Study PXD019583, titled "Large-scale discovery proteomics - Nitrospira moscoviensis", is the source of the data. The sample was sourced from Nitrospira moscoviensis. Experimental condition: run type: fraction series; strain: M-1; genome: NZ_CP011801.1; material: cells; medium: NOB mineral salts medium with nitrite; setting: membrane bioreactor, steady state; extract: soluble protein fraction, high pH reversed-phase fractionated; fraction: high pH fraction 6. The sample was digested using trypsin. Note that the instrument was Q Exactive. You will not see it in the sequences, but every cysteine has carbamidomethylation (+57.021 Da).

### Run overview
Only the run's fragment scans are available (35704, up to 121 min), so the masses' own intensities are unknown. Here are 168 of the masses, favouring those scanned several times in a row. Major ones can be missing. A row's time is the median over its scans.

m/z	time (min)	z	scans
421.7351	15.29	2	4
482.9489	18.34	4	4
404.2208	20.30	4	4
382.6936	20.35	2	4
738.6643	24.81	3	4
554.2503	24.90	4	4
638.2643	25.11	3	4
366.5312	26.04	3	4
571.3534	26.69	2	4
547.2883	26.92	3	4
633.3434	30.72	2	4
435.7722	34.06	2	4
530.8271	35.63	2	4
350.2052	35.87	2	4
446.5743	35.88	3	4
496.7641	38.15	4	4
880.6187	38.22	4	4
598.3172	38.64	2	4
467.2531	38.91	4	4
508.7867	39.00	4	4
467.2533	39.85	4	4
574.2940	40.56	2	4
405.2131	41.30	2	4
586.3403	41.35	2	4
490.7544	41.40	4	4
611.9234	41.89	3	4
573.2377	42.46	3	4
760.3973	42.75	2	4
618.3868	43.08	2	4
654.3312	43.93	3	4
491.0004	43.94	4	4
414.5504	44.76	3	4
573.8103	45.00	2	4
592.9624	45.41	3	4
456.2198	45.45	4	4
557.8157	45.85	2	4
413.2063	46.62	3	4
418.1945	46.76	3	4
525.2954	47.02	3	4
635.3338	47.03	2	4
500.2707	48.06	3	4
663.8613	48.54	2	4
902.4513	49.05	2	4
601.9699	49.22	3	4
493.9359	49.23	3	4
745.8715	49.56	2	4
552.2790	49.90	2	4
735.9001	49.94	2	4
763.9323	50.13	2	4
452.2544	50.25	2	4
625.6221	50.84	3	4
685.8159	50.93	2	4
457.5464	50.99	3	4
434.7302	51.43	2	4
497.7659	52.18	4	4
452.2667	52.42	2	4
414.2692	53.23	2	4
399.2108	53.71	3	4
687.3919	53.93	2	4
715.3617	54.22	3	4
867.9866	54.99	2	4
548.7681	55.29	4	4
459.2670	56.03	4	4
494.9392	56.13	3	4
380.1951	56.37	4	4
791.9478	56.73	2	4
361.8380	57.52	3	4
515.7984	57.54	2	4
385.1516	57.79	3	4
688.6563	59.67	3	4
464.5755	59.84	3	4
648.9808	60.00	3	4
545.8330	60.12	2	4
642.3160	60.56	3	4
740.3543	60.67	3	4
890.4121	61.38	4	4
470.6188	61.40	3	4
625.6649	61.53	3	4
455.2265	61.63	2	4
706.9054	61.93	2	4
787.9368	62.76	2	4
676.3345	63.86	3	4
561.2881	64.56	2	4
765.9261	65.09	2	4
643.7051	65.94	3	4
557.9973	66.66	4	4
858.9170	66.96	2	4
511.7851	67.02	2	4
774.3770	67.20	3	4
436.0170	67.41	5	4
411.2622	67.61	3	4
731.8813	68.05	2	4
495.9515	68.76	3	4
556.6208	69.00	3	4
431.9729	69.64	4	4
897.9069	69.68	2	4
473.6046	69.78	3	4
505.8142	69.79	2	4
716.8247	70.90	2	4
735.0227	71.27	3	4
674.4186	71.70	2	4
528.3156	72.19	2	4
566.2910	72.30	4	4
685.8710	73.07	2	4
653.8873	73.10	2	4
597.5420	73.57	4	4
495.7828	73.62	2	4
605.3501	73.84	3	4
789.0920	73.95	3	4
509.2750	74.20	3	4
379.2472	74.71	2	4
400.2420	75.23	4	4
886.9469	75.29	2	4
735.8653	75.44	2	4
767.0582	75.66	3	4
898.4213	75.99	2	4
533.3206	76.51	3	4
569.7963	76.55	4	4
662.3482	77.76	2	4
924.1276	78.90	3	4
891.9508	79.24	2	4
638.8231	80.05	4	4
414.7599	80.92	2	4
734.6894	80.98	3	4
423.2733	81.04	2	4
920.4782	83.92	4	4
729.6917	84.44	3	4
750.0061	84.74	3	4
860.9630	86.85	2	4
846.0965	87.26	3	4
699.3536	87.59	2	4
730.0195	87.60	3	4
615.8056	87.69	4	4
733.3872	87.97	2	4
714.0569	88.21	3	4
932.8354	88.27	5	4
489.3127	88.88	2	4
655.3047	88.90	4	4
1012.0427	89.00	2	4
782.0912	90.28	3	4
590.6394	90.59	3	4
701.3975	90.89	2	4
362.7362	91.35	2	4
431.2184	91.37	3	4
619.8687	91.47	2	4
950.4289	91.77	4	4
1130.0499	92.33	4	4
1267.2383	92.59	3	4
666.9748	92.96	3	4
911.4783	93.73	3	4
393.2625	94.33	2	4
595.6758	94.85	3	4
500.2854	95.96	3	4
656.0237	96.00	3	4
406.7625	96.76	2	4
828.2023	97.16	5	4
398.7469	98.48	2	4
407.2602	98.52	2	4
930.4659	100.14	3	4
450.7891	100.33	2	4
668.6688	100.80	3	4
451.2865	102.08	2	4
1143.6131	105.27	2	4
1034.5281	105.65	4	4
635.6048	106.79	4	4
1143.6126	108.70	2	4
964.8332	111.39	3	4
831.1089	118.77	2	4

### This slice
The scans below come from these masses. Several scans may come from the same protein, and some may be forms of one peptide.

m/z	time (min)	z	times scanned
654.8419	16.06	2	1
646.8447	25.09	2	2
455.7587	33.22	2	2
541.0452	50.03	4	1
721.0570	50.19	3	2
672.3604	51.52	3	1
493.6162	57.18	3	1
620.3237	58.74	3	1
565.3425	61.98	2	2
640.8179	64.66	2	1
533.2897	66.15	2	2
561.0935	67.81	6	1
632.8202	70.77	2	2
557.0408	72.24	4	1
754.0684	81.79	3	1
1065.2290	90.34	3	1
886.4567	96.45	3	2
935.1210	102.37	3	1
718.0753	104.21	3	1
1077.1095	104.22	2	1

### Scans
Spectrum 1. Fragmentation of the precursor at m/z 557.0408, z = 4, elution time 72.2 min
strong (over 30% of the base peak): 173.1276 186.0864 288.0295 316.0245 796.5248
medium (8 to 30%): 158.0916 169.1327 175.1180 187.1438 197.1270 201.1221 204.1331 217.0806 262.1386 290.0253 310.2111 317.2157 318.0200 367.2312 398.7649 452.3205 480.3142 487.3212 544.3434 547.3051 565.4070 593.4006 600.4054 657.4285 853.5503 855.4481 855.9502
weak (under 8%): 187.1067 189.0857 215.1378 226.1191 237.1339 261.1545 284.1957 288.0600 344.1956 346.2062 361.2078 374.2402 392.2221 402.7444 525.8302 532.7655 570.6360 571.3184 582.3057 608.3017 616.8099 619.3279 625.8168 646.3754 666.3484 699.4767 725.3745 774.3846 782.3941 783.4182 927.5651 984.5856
Assignments:
  173.1276 a2
  201.1221 b2
  262.1386 y2
  361.2078 y3
  392.2221 y7 2+
  547.3051 y5
  570.6360 y15 3+
  646.3754 y6
  855.4481 y15 2+
  855.9502 y15 2+ isotope
Hits:
1. SLTDVPGRWESLTHVSVVDK: highly likely
Protein: Ribosome maturation factor RimM (rimM, A0A0K2GG81)

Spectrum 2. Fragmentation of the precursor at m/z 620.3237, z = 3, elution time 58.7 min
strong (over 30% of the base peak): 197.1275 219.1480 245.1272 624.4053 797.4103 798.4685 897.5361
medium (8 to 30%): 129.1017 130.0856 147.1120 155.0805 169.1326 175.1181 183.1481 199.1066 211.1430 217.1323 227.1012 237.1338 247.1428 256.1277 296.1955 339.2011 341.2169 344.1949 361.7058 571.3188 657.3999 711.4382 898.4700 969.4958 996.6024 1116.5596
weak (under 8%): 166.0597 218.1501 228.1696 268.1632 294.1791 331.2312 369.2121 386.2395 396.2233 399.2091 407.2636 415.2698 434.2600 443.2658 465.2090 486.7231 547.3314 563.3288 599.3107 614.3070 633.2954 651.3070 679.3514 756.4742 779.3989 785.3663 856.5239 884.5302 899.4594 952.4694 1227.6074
Assignments:
  129.1017 y1-H2O
  130.0856 y1-NH3
  147.1120 y1
  219.1480 a2
  228.1696 y2-H2O
  247.1428 b2
  256.1277 TGP internal
  268.1632 GPL internal
  339.2011 PLQ internal
  369.2121 TGPL internal
  396.2233 GPLQ internal
  399.2091 y7 2+
  434.2600 y4
  465.2090 TPEH internal
  571.3188 y5
  614.3070 y11-NH3 2+
  651.3070 PEHTSV internal
  679.3514 y12 2+
  779.3989 y7-H2O
  797.4103 y7
  952.4694 y9-NH3
  969.4958 y9
  1116.5596 y10
  1227.6074 y11-NH3
Hits:
1. FVTGPLQFATPEHTSVK: almost certain
Protein: DUF5666 domain-containing protein (NITMOv2_4586, A0A0K2GJD1)

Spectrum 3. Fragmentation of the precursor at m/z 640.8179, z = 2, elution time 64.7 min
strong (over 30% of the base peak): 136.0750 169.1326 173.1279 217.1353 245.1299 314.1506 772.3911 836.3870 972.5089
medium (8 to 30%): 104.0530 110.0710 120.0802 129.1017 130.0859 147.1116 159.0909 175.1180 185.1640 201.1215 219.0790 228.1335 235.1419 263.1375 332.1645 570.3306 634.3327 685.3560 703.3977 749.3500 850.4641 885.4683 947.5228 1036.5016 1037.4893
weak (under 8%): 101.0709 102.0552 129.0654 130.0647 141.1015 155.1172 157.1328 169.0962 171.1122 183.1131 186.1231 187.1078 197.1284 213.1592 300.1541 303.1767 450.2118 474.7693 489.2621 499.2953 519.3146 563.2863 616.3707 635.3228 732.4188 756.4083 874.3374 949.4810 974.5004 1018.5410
Assignments:
  101.0709 Imm-Q
  104.0530 Imm-M
  175.1180 y1
  217.1353 a2
  245.1299 b2
  300.1541 DAL internal
  303.1767 y2
  314.1506 b3-H2O
  332.1645 b3
  450.2118 y3
  499.2953 y4-CH4SO
  563.2863 y4
  570.3306 y5-CH4SO
  634.3327 y5
  685.3560 y6-CH4SO
  749.3500 y6
  772.3911 y7-CH4SO
  836.3870 y7
  885.4683 y8-CH4SO
  949.4810 y8
  972.5089 y9-CH4SO
  1036.5016 y9
Hits:
1. LMSISDALM[Oxidation]QR: almost certain
Protein: Tyrosine--tRNA ligase (tyrS, A0A0K2GCB0)

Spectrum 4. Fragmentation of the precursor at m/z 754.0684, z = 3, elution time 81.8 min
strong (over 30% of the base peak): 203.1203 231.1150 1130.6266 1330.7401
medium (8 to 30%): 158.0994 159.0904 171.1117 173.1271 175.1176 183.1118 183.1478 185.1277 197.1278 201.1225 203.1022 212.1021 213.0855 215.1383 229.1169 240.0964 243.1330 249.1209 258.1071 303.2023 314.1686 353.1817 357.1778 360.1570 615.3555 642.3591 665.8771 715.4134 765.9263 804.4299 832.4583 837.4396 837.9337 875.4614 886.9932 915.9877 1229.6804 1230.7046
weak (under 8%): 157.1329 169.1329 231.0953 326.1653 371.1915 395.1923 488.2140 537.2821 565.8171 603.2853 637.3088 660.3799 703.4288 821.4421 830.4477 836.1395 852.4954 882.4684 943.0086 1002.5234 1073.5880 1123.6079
Assignments:
  173.1271 TV-CO internal
  183.1118 TV-H2O internal
  201.1225 TV internal
  203.1022 ET-CO internal
  203.1203 a2
  213.0855 ET-H2O internal
  215.1383 LE-CO internal
  229.1169 VE internal
  231.0953 ET internal
  231.1150 b2
  240.0964 EQ-H2O internal
  243.1330 LE internal
  258.1071 EQ internal
  303.2023 y3
  353.1817 EQL-H2O internal
  357.1778 VEQ internal
  360.1570 b3
  371.1915 EQL internal
  488.2140 b4
  565.8171 y10 2+
  615.3555 y11 2+
  665.8771 y12 2+
  703.4288 y6
  715.4134 y13 2+
  765.9263 y14 2+
  821.4421 y15-H2O 2+
  830.4477 y15 2+
  832.4583 y7
  886.9932 y16 2+
  1073.5880 y9
  1130.6266 y10
  1229.6804 y11
  1330.7401 y12
Hits:
1. MVEQLETVTVGQIERPFGVK: almost certain
Protein: Ribosome maturation factor RimM (rimM, A0A0K2GG81)

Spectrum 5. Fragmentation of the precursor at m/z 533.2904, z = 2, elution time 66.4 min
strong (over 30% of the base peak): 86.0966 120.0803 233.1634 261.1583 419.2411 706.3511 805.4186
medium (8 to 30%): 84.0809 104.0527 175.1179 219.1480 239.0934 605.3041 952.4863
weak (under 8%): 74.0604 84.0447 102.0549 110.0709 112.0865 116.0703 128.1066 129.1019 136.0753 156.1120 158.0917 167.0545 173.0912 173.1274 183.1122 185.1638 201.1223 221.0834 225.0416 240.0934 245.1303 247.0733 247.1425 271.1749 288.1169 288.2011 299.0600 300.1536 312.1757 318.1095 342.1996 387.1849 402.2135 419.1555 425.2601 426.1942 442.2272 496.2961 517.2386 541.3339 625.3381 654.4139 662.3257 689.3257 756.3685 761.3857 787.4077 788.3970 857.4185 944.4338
Assignments:
  74.0604 Imm-T
  86.0966 Imm-L/I
  104.0527 Imm-M
  112.0865 Imm-R-NH3
  120.0803 Imm-F
  158.0917 y1-NH3
  173.0912 TA internal
  173.1274 VT-CO internal
  175.1179 y1
  183.1122 VT-H2O internal
  201.1223 VT internal
  219.1480 FV-CO internal
  233.1634 a2
  245.1303 ML internal
  247.0733 DM internal
  247.1425 FV internal
  261.1583 b2
  271.1749 y2-NH3
  288.1169 TAD internal
  288.2011 y2
  318.1095 ADM internal
  387.1849 VTAD internal
  402.2135 y3-NH3
  419.1555 TADM internal
  419.2411 y3
  517.2386 y4-NH3
  605.3041 y5
  689.3257 y6-NH3
  706.3511 y6
  787.4077 y7-H2O
  788.3970 y7-NH3
  805.4186 y7
  952.4863 y8
Hits:
1. LFVTADMLR: almost certain
Protein: Tyrosine--tRNA ligase (tyrS, A0A0K2GCB0)

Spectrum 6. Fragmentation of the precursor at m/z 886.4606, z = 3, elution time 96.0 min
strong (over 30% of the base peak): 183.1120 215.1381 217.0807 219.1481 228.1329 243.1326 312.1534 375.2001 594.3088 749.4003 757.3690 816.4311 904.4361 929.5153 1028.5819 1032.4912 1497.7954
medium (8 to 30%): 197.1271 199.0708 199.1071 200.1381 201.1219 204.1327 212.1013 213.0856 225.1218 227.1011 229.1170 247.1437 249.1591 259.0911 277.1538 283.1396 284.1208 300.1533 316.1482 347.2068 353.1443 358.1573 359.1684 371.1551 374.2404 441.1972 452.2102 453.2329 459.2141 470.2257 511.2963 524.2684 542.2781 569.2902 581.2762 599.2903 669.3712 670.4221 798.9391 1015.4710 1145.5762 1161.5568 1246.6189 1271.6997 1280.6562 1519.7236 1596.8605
Assignments:
  200.1381 a3
  201.1219 y2-NH3
  228.1329 b3
  284.1208 PEG internal
  316.1482 SEV internal
  347.2068 a4
  358.1573 VEE internal
  371.1551 PEGS internal
  374.2404 y4
  375.2001 b4
  511.2963 y5
  569.2902 PEGSVV internal
  669.3712 y7
  749.4003 y15 2+
  798.9391 y16 2+
  816.4311 y8
  929.5153 y9
  1028.5819 y10
  1271.6997 y13
  1497.7954 y15
  1596.8605 y16
Hits:
1. GAVFVEELSEVPEGSVVIFSAHGVAK: highly likely
Protein: 4-hydroxy-3-methylbut-2-enyl diphosphate reductase (ispH, A0A0K2G964)
Looks chimeric with: ELIDAINEQLGSETIQFYPGAGHR [z=3] - b2 243.1326, b5 542.2781, y6 594.3088, y7 757.3690, y8 904.4361, y9 1032.4912, y10 1145.5762, y11 1246.6189, y14 1519.7236

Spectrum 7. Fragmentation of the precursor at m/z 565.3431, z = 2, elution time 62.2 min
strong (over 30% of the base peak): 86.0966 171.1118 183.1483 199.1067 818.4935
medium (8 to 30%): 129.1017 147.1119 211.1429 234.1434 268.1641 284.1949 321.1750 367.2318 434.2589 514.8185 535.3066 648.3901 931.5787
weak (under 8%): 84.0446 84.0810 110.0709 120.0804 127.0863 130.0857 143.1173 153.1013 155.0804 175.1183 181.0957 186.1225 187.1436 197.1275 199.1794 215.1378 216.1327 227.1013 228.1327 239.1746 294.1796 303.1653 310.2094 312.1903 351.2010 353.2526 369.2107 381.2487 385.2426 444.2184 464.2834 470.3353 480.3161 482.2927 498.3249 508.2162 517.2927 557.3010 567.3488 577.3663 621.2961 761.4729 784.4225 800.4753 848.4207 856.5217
Assignments:
  84.0810 Imm-K-NH3
  86.0966 Imm-L/I
  129.1017 y1-H2O
  130.0857 y1-NH3
  147.1119 y1
  171.1118 a2
  181.0957 b2-H2O
  183.1483 PI-CO internal
  187.1436 LT-CO internal
  197.1275 LT-H2O internal
  199.1067 b2
  211.1429 PI internal
  215.1378 LT internal
  216.1327 y2-H2O
  234.1434 y2
  268.1641 PIG internal
  284.1949 a3
  294.1796 b3-H2O
  303.1653 y3-H2O
  312.1903 b3
  321.1750 y3
  351.2010 b4-H2O
  369.2107 b4
  381.2487 PIGL internal
  385.2426 GLLT internal
  434.2589 y4
  464.2834 b5-H2O
  482.2927 b5
  514.8185 y10 2+
  517.2927 y5-H2O
  535.3066 y5
  577.3663 b6-H2O
  648.3901 y6
  761.4729 y7
  818.4935 y8
  931.5787 y9
Hits:
1. TPIGLLTLSSK: almost certain
Protein: DUF5666 domain-containing protein (NITMOv2_4586, A0A0K2GJD1)

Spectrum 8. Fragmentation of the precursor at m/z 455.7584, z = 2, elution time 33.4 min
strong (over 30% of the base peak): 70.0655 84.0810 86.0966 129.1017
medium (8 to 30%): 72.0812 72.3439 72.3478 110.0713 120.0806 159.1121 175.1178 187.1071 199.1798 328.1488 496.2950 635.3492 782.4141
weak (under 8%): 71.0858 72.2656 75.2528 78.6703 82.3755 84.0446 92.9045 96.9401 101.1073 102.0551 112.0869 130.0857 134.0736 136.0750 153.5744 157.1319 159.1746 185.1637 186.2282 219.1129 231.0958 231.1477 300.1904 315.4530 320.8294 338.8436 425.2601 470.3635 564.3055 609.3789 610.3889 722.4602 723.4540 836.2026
Assignments:
  84.0446 Imm-E-H2O
  84.0810 Imm-K-NH3
  86.0966 Imm-L/I
  101.1073 a1
  102.0551 Imm-E
  112.0869 Imm-R-NH3
  120.0806 Imm-F
  175.1178 y1
  564.3055 y4
  635.3492 y5
  782.4141 y6
Hits:
1. KFAFIER: almost certain
Protein: Tyrosine--tRNA ligase (tyrS, A0A0K2GCB0)

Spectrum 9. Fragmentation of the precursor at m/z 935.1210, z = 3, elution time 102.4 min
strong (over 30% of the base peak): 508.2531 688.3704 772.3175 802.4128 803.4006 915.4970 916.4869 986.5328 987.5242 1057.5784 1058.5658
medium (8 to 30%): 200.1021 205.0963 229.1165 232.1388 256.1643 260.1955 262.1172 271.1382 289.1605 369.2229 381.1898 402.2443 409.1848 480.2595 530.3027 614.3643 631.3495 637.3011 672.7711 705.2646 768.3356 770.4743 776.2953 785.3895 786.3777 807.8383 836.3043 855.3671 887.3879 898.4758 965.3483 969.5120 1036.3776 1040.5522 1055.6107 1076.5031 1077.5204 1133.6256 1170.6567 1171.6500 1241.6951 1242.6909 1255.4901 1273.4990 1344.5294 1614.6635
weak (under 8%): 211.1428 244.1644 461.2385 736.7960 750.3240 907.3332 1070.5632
Assignments:
  260.1955 y2
  614.3643 y5
  887.3879 b8
  1070.5632 y9
Hits:
1. ELGEQCGIPSYLIDSANDINPAWLK: about even
Protein: 4-hydroxy-3-methylbut-2-enyl diphosphate reductase (ispH, A0A0K2G964), if the peptide is right

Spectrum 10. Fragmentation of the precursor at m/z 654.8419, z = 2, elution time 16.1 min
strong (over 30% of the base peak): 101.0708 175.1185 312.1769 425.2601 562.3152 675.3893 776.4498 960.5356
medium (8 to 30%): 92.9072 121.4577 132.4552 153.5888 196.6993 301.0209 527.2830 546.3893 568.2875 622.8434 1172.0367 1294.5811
Assignments:
  101.0708 Imm-Q
  175.1185 y1
  312.1769 y2
  425.2601 y3
  562.3152 y4
  568.2875 y9-NH3 2+
  622.8434 precursor-CH4SO 2+
  776.4498 y6
  960.5356 y8-CH4SO
Hits:
1. VGQTM[Oxidation]TLHIHR: almost certain
Protein: DUF5666 domain-containing protein (NITMOv2_4586, A0A0K2GJD1)

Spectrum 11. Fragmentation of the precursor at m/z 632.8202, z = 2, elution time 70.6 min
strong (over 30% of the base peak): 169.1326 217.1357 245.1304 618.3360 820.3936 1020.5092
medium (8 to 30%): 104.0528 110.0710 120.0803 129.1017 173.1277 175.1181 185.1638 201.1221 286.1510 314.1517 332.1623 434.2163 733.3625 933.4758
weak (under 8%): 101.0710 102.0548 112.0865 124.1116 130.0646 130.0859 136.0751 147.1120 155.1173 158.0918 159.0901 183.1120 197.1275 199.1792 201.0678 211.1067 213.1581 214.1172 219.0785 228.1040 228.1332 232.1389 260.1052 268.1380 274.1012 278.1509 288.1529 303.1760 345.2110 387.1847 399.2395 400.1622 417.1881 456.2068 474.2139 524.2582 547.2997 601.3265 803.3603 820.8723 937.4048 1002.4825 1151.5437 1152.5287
Compared with scan 3, this peptide measures about 16.00 Da lighter. The peaks in common include scan 3's b2, b3, y1 and y2. Shifted by that mass: scan 3's y3 to 434.2163, y4 to 547.2997, y5 to 618.3360, y6 to 733.3625, y7 to 820.3936.
Assignments:
  101.0710 Imm-Q
  104.0528 Imm-M
  112.0865 Imm-R-NH3
  158.0918 y1-NH3
  173.1277 SI-CO internal
  175.1181 y1
  183.1120 SI-H2O internal
  201.0678 MS-H2O internal
  201.1221 SI internal
  217.1357 a2
  219.0785 MS internal
  245.1304 b2
  260.1052 MQ internal
  274.1012 SDA internal
  286.1510 y2-NH3
  288.1529 SIS internal
  303.1760 y2
  314.1517 b3-H2O
  332.1623 b3
  387.1847 ISDA internal
  417.1881 y3-NH3
  434.2163 y3
  547.2997 y4
  618.3360 y5
  733.3625 y6
  803.3603 y7-NH3
  820.3936 y7
  933.4758 y8
  1020.5092 y9
  1151.5437 y10
Hits:
1. LMSISDALMQR: almost certain
Protein: Tyrosine--tRNA ligase (tyrS, A0A0K2GCB0)

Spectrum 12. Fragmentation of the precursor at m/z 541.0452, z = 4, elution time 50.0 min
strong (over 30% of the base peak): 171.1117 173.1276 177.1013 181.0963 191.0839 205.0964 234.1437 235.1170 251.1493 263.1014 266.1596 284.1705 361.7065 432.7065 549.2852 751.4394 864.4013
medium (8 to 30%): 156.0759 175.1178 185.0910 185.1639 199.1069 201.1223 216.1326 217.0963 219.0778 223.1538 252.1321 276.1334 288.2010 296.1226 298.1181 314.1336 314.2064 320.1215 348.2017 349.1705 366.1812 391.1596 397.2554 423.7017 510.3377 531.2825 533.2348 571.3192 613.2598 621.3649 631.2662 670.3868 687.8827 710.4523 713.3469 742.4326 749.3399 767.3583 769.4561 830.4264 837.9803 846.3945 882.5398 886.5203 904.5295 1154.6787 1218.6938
Assignments:
  266.1596 y2-H2O
  276.1334 b3
  284.1705 y2
  391.1596 b4
  397.2554 y3
  510.3377 y4
  710.4523 y6
  742.4326 y13-H2O 2+
  751.4394 y13 2+
  886.5203 y8-H2O
  904.5295 y8
  1154.6787 y10
Hits:
1. AGFDPTAPHLHLGHTVLIHK: highly likely
Protein: Tyrosine--tRNA ligase (tyrS, A0A0K2GCB0)

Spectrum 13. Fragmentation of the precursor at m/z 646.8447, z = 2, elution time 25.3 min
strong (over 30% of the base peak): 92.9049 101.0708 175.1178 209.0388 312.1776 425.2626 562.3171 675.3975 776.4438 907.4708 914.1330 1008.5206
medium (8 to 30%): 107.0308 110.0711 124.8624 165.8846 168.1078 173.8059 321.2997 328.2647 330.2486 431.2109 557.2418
Against scan 10, the neutral mass is about 15.99 Da lighter. Shared peaks include that scan's y1, y2, y3, y4 and y6.
Assignments:
  101.0708 Imm-Q
  110.0711 Imm-H
  175.1178 y1
  312.1776 y2
  425.2626 y3
  562.3171 y4
  675.3975 y5
  776.4438 y6
  907.4708 y7
  1008.5206 y8
Hits:
1. VGQTMTLHIHR: almost certain
Protein: DUF5666 domain-containing protein (NITMOv2_4586, A0A0K2GJD1)

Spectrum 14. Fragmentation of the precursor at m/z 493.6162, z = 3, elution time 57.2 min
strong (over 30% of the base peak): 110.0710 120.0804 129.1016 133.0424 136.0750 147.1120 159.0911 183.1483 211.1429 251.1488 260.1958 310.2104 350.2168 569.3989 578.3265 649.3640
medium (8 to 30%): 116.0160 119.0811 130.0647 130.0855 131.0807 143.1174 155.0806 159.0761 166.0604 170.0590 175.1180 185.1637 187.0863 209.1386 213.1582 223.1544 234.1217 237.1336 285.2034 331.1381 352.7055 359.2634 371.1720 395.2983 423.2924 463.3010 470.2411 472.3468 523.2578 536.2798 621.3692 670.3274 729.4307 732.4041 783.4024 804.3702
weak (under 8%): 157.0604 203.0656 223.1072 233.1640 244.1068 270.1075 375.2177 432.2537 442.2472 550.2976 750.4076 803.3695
Assignments:
  110.0710 Imm-H
  129.1016 y1-H2O
  130.0855 y1-NH3
  133.0424 Imm-C(cam)
  147.1120 y1
  223.1544 a2
  251.1488 b2
  260.1958 y2
  285.2034 y5 2+
  310.2104 PLV internal
  350.2168 b3
  359.2634 y3
  371.1720 CPL internal
  423.2924 PLVI internal
  463.3010 b4
  470.2411 CPLV internal
  472.3468 y4
  569.3989 y5
  578.3265 b5
  621.3692 a6
  649.3640 b6
  729.4307 y6
  732.4041 b7-H2O
  750.4076 b7
Hits:
1. LHVIDATCPLVIK: almost certain
Protein: 4-hydroxy-3-methylbut-2-enyl diphosphate reductase (ispH, A0A0K2G964)

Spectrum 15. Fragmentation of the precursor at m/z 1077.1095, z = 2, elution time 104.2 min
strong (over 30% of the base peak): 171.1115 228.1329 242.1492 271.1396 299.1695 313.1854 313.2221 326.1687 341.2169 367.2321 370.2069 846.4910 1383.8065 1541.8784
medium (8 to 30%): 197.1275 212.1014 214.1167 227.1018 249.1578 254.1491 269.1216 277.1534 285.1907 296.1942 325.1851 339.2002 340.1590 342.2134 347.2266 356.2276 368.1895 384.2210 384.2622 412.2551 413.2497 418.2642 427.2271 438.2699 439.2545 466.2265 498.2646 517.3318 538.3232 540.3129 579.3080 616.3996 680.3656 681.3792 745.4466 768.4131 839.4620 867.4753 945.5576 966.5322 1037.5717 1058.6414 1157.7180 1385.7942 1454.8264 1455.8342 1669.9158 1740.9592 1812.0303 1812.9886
Assignments:
  171.1115 b2
  228.1329 b3
  242.1492 GIA internal
  271.1396 AAGA internal
  313.1854 GIAA internal
  313.2221 a4
  326.1687 PEV internal
  341.2169 b4
  347.2266 y3
  384.2622 a5
  412.2551 b5
  418.2642 y4
  439.2545 PEVL internal
  517.3318 y5
  538.3232 PEVLV internal
  540.3129 b7
  616.3996 y6
  680.3656 b9-H2O
  745.4466 y7
  846.4910 y8
  945.5576 y9
  1058.6414 y10
  1157.7180 y11
  1383.8065 y13
  1454.8264 y14
  1455.8342 y14 isotope
  1541.8784 y15
  1669.9158 y17
  1740.9592 y18
  1812.0303 y19
Hits:
1. AVGIAAGASAPEVLVTEVVASLK selected as M+1: almost certain
Protein: 4-hydroxy-3-methylbut-2-enyl diphosphate reductase (ispH, A0A0K2G964)

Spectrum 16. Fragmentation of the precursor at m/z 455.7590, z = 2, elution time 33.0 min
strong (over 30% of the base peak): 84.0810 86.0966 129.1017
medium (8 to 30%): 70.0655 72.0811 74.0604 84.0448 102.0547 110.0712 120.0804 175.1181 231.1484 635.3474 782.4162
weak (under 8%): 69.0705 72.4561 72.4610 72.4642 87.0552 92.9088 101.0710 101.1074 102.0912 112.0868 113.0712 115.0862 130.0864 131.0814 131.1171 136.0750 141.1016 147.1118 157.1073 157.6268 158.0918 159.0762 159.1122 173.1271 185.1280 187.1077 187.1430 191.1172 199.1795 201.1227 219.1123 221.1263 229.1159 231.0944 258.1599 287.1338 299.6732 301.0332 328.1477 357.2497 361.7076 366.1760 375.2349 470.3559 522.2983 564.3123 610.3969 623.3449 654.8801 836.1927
The same precursor as scan 8 and at about the same time. Recurring here: that scan's y1, y4, y5 and y6.
Assignments:
  84.0448 Imm-E-H2O
  84.0810 Imm-K-NH3
  86.0966 Imm-L/I
  101.1074 a1
  102.0547 Imm-E
  112.0868 Imm-R-NH3
  120.0804 Imm-F
  157.1073 y1-H2O
  158.0918 y1-NH3
  175.1181 y1
  258.1599 b2-H2O
  287.1338 y2-NH3
  564.3123 y4
  635.3474 y5
  782.4162 y6
Hits:
1. KFAFIER: highly likely
Protein: Tyrosine--tRNA ligase (tyrS, A0A0K2GCB0)

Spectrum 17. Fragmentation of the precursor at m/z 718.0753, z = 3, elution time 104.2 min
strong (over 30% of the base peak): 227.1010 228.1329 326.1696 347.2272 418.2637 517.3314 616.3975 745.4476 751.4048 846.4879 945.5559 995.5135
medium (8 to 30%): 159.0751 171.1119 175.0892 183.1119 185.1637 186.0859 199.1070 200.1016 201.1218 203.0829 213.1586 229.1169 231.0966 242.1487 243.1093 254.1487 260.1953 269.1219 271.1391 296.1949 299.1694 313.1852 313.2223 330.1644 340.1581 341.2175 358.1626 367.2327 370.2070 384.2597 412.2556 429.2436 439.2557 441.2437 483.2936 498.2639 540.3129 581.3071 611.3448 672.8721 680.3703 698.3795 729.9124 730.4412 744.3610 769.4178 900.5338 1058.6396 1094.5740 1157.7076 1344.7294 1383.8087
Assignments:
  159.0751 AS internal
  171.1119 b2
  185.1637 VL-CO internal
  199.1070 PE-CO internal
  200.1016 AAG internal
  201.1218 y4-NH3 2+
  213.1586 VL internal
  227.1010 PE internal
  228.1329 b3
  229.1169 EV internal
  231.0966 TE internal
  242.1487 GIA internal
  260.1953 y2
  271.1391 AAGA internal
  313.1852 GIAA internal
  313.2223 a4
  326.1696 PEV internal
  330.1644 VTE internal
  341.2175 b4
  347.2272 y3
  384.2597 a5
  412.2556 b5
  418.2637 y4
  439.2557 PEVL internal
  483.2936 b6
  517.3314 y5
  540.3129 b7
  611.3448 b8
  616.3975 y6
  680.3703 b9-H2O
  698.3795 b9
  745.4476 y7
  751.4048 b10-H2O
  769.4178 b10
  846.4879 y8
  945.5559 y9
  995.5135 b12
  1058.6396 y10
  1094.5740 b13
  1157.7076 y11
  1383.8087 y13
Hits:
1. AVGIAAGASAPEVLVTEVVASLK: almost certain
Protein: 4-hydroxy-3-methylbut-2-enyl diphosphate reductase (ispH, A0A0K2G964)

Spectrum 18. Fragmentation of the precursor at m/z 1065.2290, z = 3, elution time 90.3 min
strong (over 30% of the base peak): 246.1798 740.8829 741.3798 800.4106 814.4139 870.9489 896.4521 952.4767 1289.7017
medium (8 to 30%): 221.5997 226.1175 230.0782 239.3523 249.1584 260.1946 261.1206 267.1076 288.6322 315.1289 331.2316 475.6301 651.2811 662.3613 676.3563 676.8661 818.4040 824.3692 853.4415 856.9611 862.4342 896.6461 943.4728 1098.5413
Assignments:
  260.1946 y2
  261.1206 YP internal
  267.1076 HE internal
  331.2316 y3
  676.3563 b11 2+
  740.8829 b12 2+
  741.3798 b12 2+ isotope
  800.4106 b6-H2O
  814.4139 b13 2+
  818.4040 b6
  856.9611 y15 2+
  862.4342 b14-NH3 2+
  870.9489 b14 2+
  943.4728 b15-H2O 2+
  952.4767 b15 2+
  1098.5413 b9-NH3
  1289.7017 y12
Hits:
1. RFEEQKPISVHEFLYPLVQGYDSVALK selected as M+1: highly likely
Protein: Tyrosine--tRNA ligase (tyrS, A0A0K2GCB0)

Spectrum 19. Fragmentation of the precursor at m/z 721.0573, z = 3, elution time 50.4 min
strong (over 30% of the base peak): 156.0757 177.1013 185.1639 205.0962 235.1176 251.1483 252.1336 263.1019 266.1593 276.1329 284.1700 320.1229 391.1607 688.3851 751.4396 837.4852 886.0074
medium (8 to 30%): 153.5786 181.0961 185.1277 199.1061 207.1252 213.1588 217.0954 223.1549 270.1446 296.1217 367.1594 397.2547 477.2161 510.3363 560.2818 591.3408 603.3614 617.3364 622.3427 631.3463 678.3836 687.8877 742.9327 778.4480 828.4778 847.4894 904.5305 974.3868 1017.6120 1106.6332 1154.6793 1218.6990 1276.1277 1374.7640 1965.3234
The same neutral mass as scan 12, at another charge and at about the same time. Recurring here: that scan's b3, b4, y2, y3, y4, y8, y10 and y13 2+.
Assignments:
  252.1336 PTA-H2O internal
  266.1593 y2-H2O
  270.1446 PTA internal
  276.1329 b3
  284.1700 y2
  320.1229 GFD internal
  391.1607 b4
  397.2547 y3
  510.3363 y4
  617.3364 PTAPHL internal
  742.9327 y13-NH3 2+
  751.4396 y13 2+
  778.4480 y14-NH3 2+
  828.4778 y15-H2O 2+
  837.4852 y15 2+
  886.0074 y16 2+
  904.5305 y8
  1017.6120 y9
  1154.6793 y10
Hits:
1. AGFDPTAPHLHLGHTVLIHK: almost certain
Protein: Tyrosine--tRNA ligase (tyrS, A0A0K2GCB0)

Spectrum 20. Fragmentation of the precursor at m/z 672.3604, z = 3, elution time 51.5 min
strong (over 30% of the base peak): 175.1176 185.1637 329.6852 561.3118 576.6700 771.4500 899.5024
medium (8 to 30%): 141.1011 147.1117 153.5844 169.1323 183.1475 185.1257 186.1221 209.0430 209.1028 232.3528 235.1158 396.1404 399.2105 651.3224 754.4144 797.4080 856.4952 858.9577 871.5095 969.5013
Relative to scan 2, this peptide measures about 156.11 Da heavier. Shared peaks include that scan's y1, y7, y7 2+ and y9.
Assignments:
  147.1117 y1
  329.6852 b6 2+
  399.2105 y7 2+
  561.3118 b5
  754.4144 b7-NH3
  771.4500 b7
  797.4080 y7
  871.5095 a8
  899.5024 b8
  969.5013 y9
Hits:
1. RFVTGPLQFATPEHTSVK: highly likely
Protein: DUF5666 domain-containing protein (NITMOv2_4586, A0A0K2GJD1)

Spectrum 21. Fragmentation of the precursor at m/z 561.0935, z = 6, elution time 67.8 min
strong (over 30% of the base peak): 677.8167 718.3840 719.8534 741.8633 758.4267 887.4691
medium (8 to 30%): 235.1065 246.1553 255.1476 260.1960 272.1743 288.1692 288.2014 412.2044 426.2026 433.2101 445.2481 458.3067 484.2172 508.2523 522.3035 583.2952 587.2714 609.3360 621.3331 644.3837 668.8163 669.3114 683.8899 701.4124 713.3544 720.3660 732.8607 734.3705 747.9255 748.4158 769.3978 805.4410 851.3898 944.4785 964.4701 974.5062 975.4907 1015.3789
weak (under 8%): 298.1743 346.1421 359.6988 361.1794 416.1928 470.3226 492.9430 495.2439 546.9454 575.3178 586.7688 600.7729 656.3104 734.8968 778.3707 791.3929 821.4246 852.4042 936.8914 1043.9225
Assignments: -
Hits: not identified

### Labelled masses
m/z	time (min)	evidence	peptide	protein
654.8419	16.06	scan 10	VGQTM[Oxidation]TLHIHR	DUF5666 domain-containing protein (A0A0K2GJD1)
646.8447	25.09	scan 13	VGQTMTLHIHR	DUF5666 domain-containing protein (A0A0K2GJD1)
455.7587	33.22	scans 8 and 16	KFAFIER	tyrS
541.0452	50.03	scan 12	AGFDPTAPHLHLGHTVLIHK	tyrS
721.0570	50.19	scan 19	AGFDPTAPHLHLGHTVLIHK	tyrS
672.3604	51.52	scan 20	RFVTGPLQFATPEHTSVK	DUF5666 domain-containing protein (A0A0K2GJD1)
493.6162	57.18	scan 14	LHVIDATCPLVIK	ispH
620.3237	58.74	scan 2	FVTGPLQFATPEHTSVK	DUF5666 domain-containing protein (A0A0K2GJD1)
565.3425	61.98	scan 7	TPIGLLTLSSK	DUF5666 domain-containing protein (A0A0K2GJD1)
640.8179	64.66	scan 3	LMSISDALM[Oxidation]QR	tyrS
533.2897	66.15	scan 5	LFVTADMLR	tyrS
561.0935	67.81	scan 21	unassigned	-
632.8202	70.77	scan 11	LMSISDALMQR	tyrS
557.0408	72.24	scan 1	SLTDVPGRWESLTHVSVVDK	rimM
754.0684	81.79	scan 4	MVEQLETVTVGQIERPFGVK	rimM
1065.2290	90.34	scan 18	RFEEQKPISVHEFLYPLVQGYDSVALK selected as M+1	tyrS
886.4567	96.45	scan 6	GAVFVEELSEVPEGSVVIFSAHGVAK	ispH
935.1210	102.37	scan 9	ELGEQCGIPSYLIDSANDINPAWLK (uncertain)	ispH, if the peptide is right
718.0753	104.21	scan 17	AVGIAAGASAPEVLVTEVVASLK	ispH
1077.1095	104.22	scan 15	AVGIAAGASAPEVLVTEVVASLK selected as M+1	ispH

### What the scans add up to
- Scans 1 and 4: 2 peptides of Ribosome maturation factor RimM (rimM, A0A0K2GG81). These scans cover residues 1-20 and 27-46 of its 172 residues.
- Scans 2, 7, 10, 13 and 20: 4 peptides of DUF5666 domain-containing protein (NITMOv2_4586, A0A0K2GJD1). These scans cover residues 76-86, 237-247 and 265-282 of its 327 residues.
- Scans 3, 5, 8, 11, 12, 16, 18 and 19: 5 peptides of Tyrosine--tRNA ligase (tyrS, A0A0K2GCB0). These scans cover residues 42-61, 159-185, 252-262, 325-333 and 395-401 of its 403 residues.
- Scans 6, 14, 15 and 17: 3 peptides of 4-hydroxy-3-methylbut-2-enyl diphosphate reductase (ispH, A0A0K2G964). These scans cover residues 53-78, 89-101 and 258-280 of its 313 residues. Scan 9 may belong here too.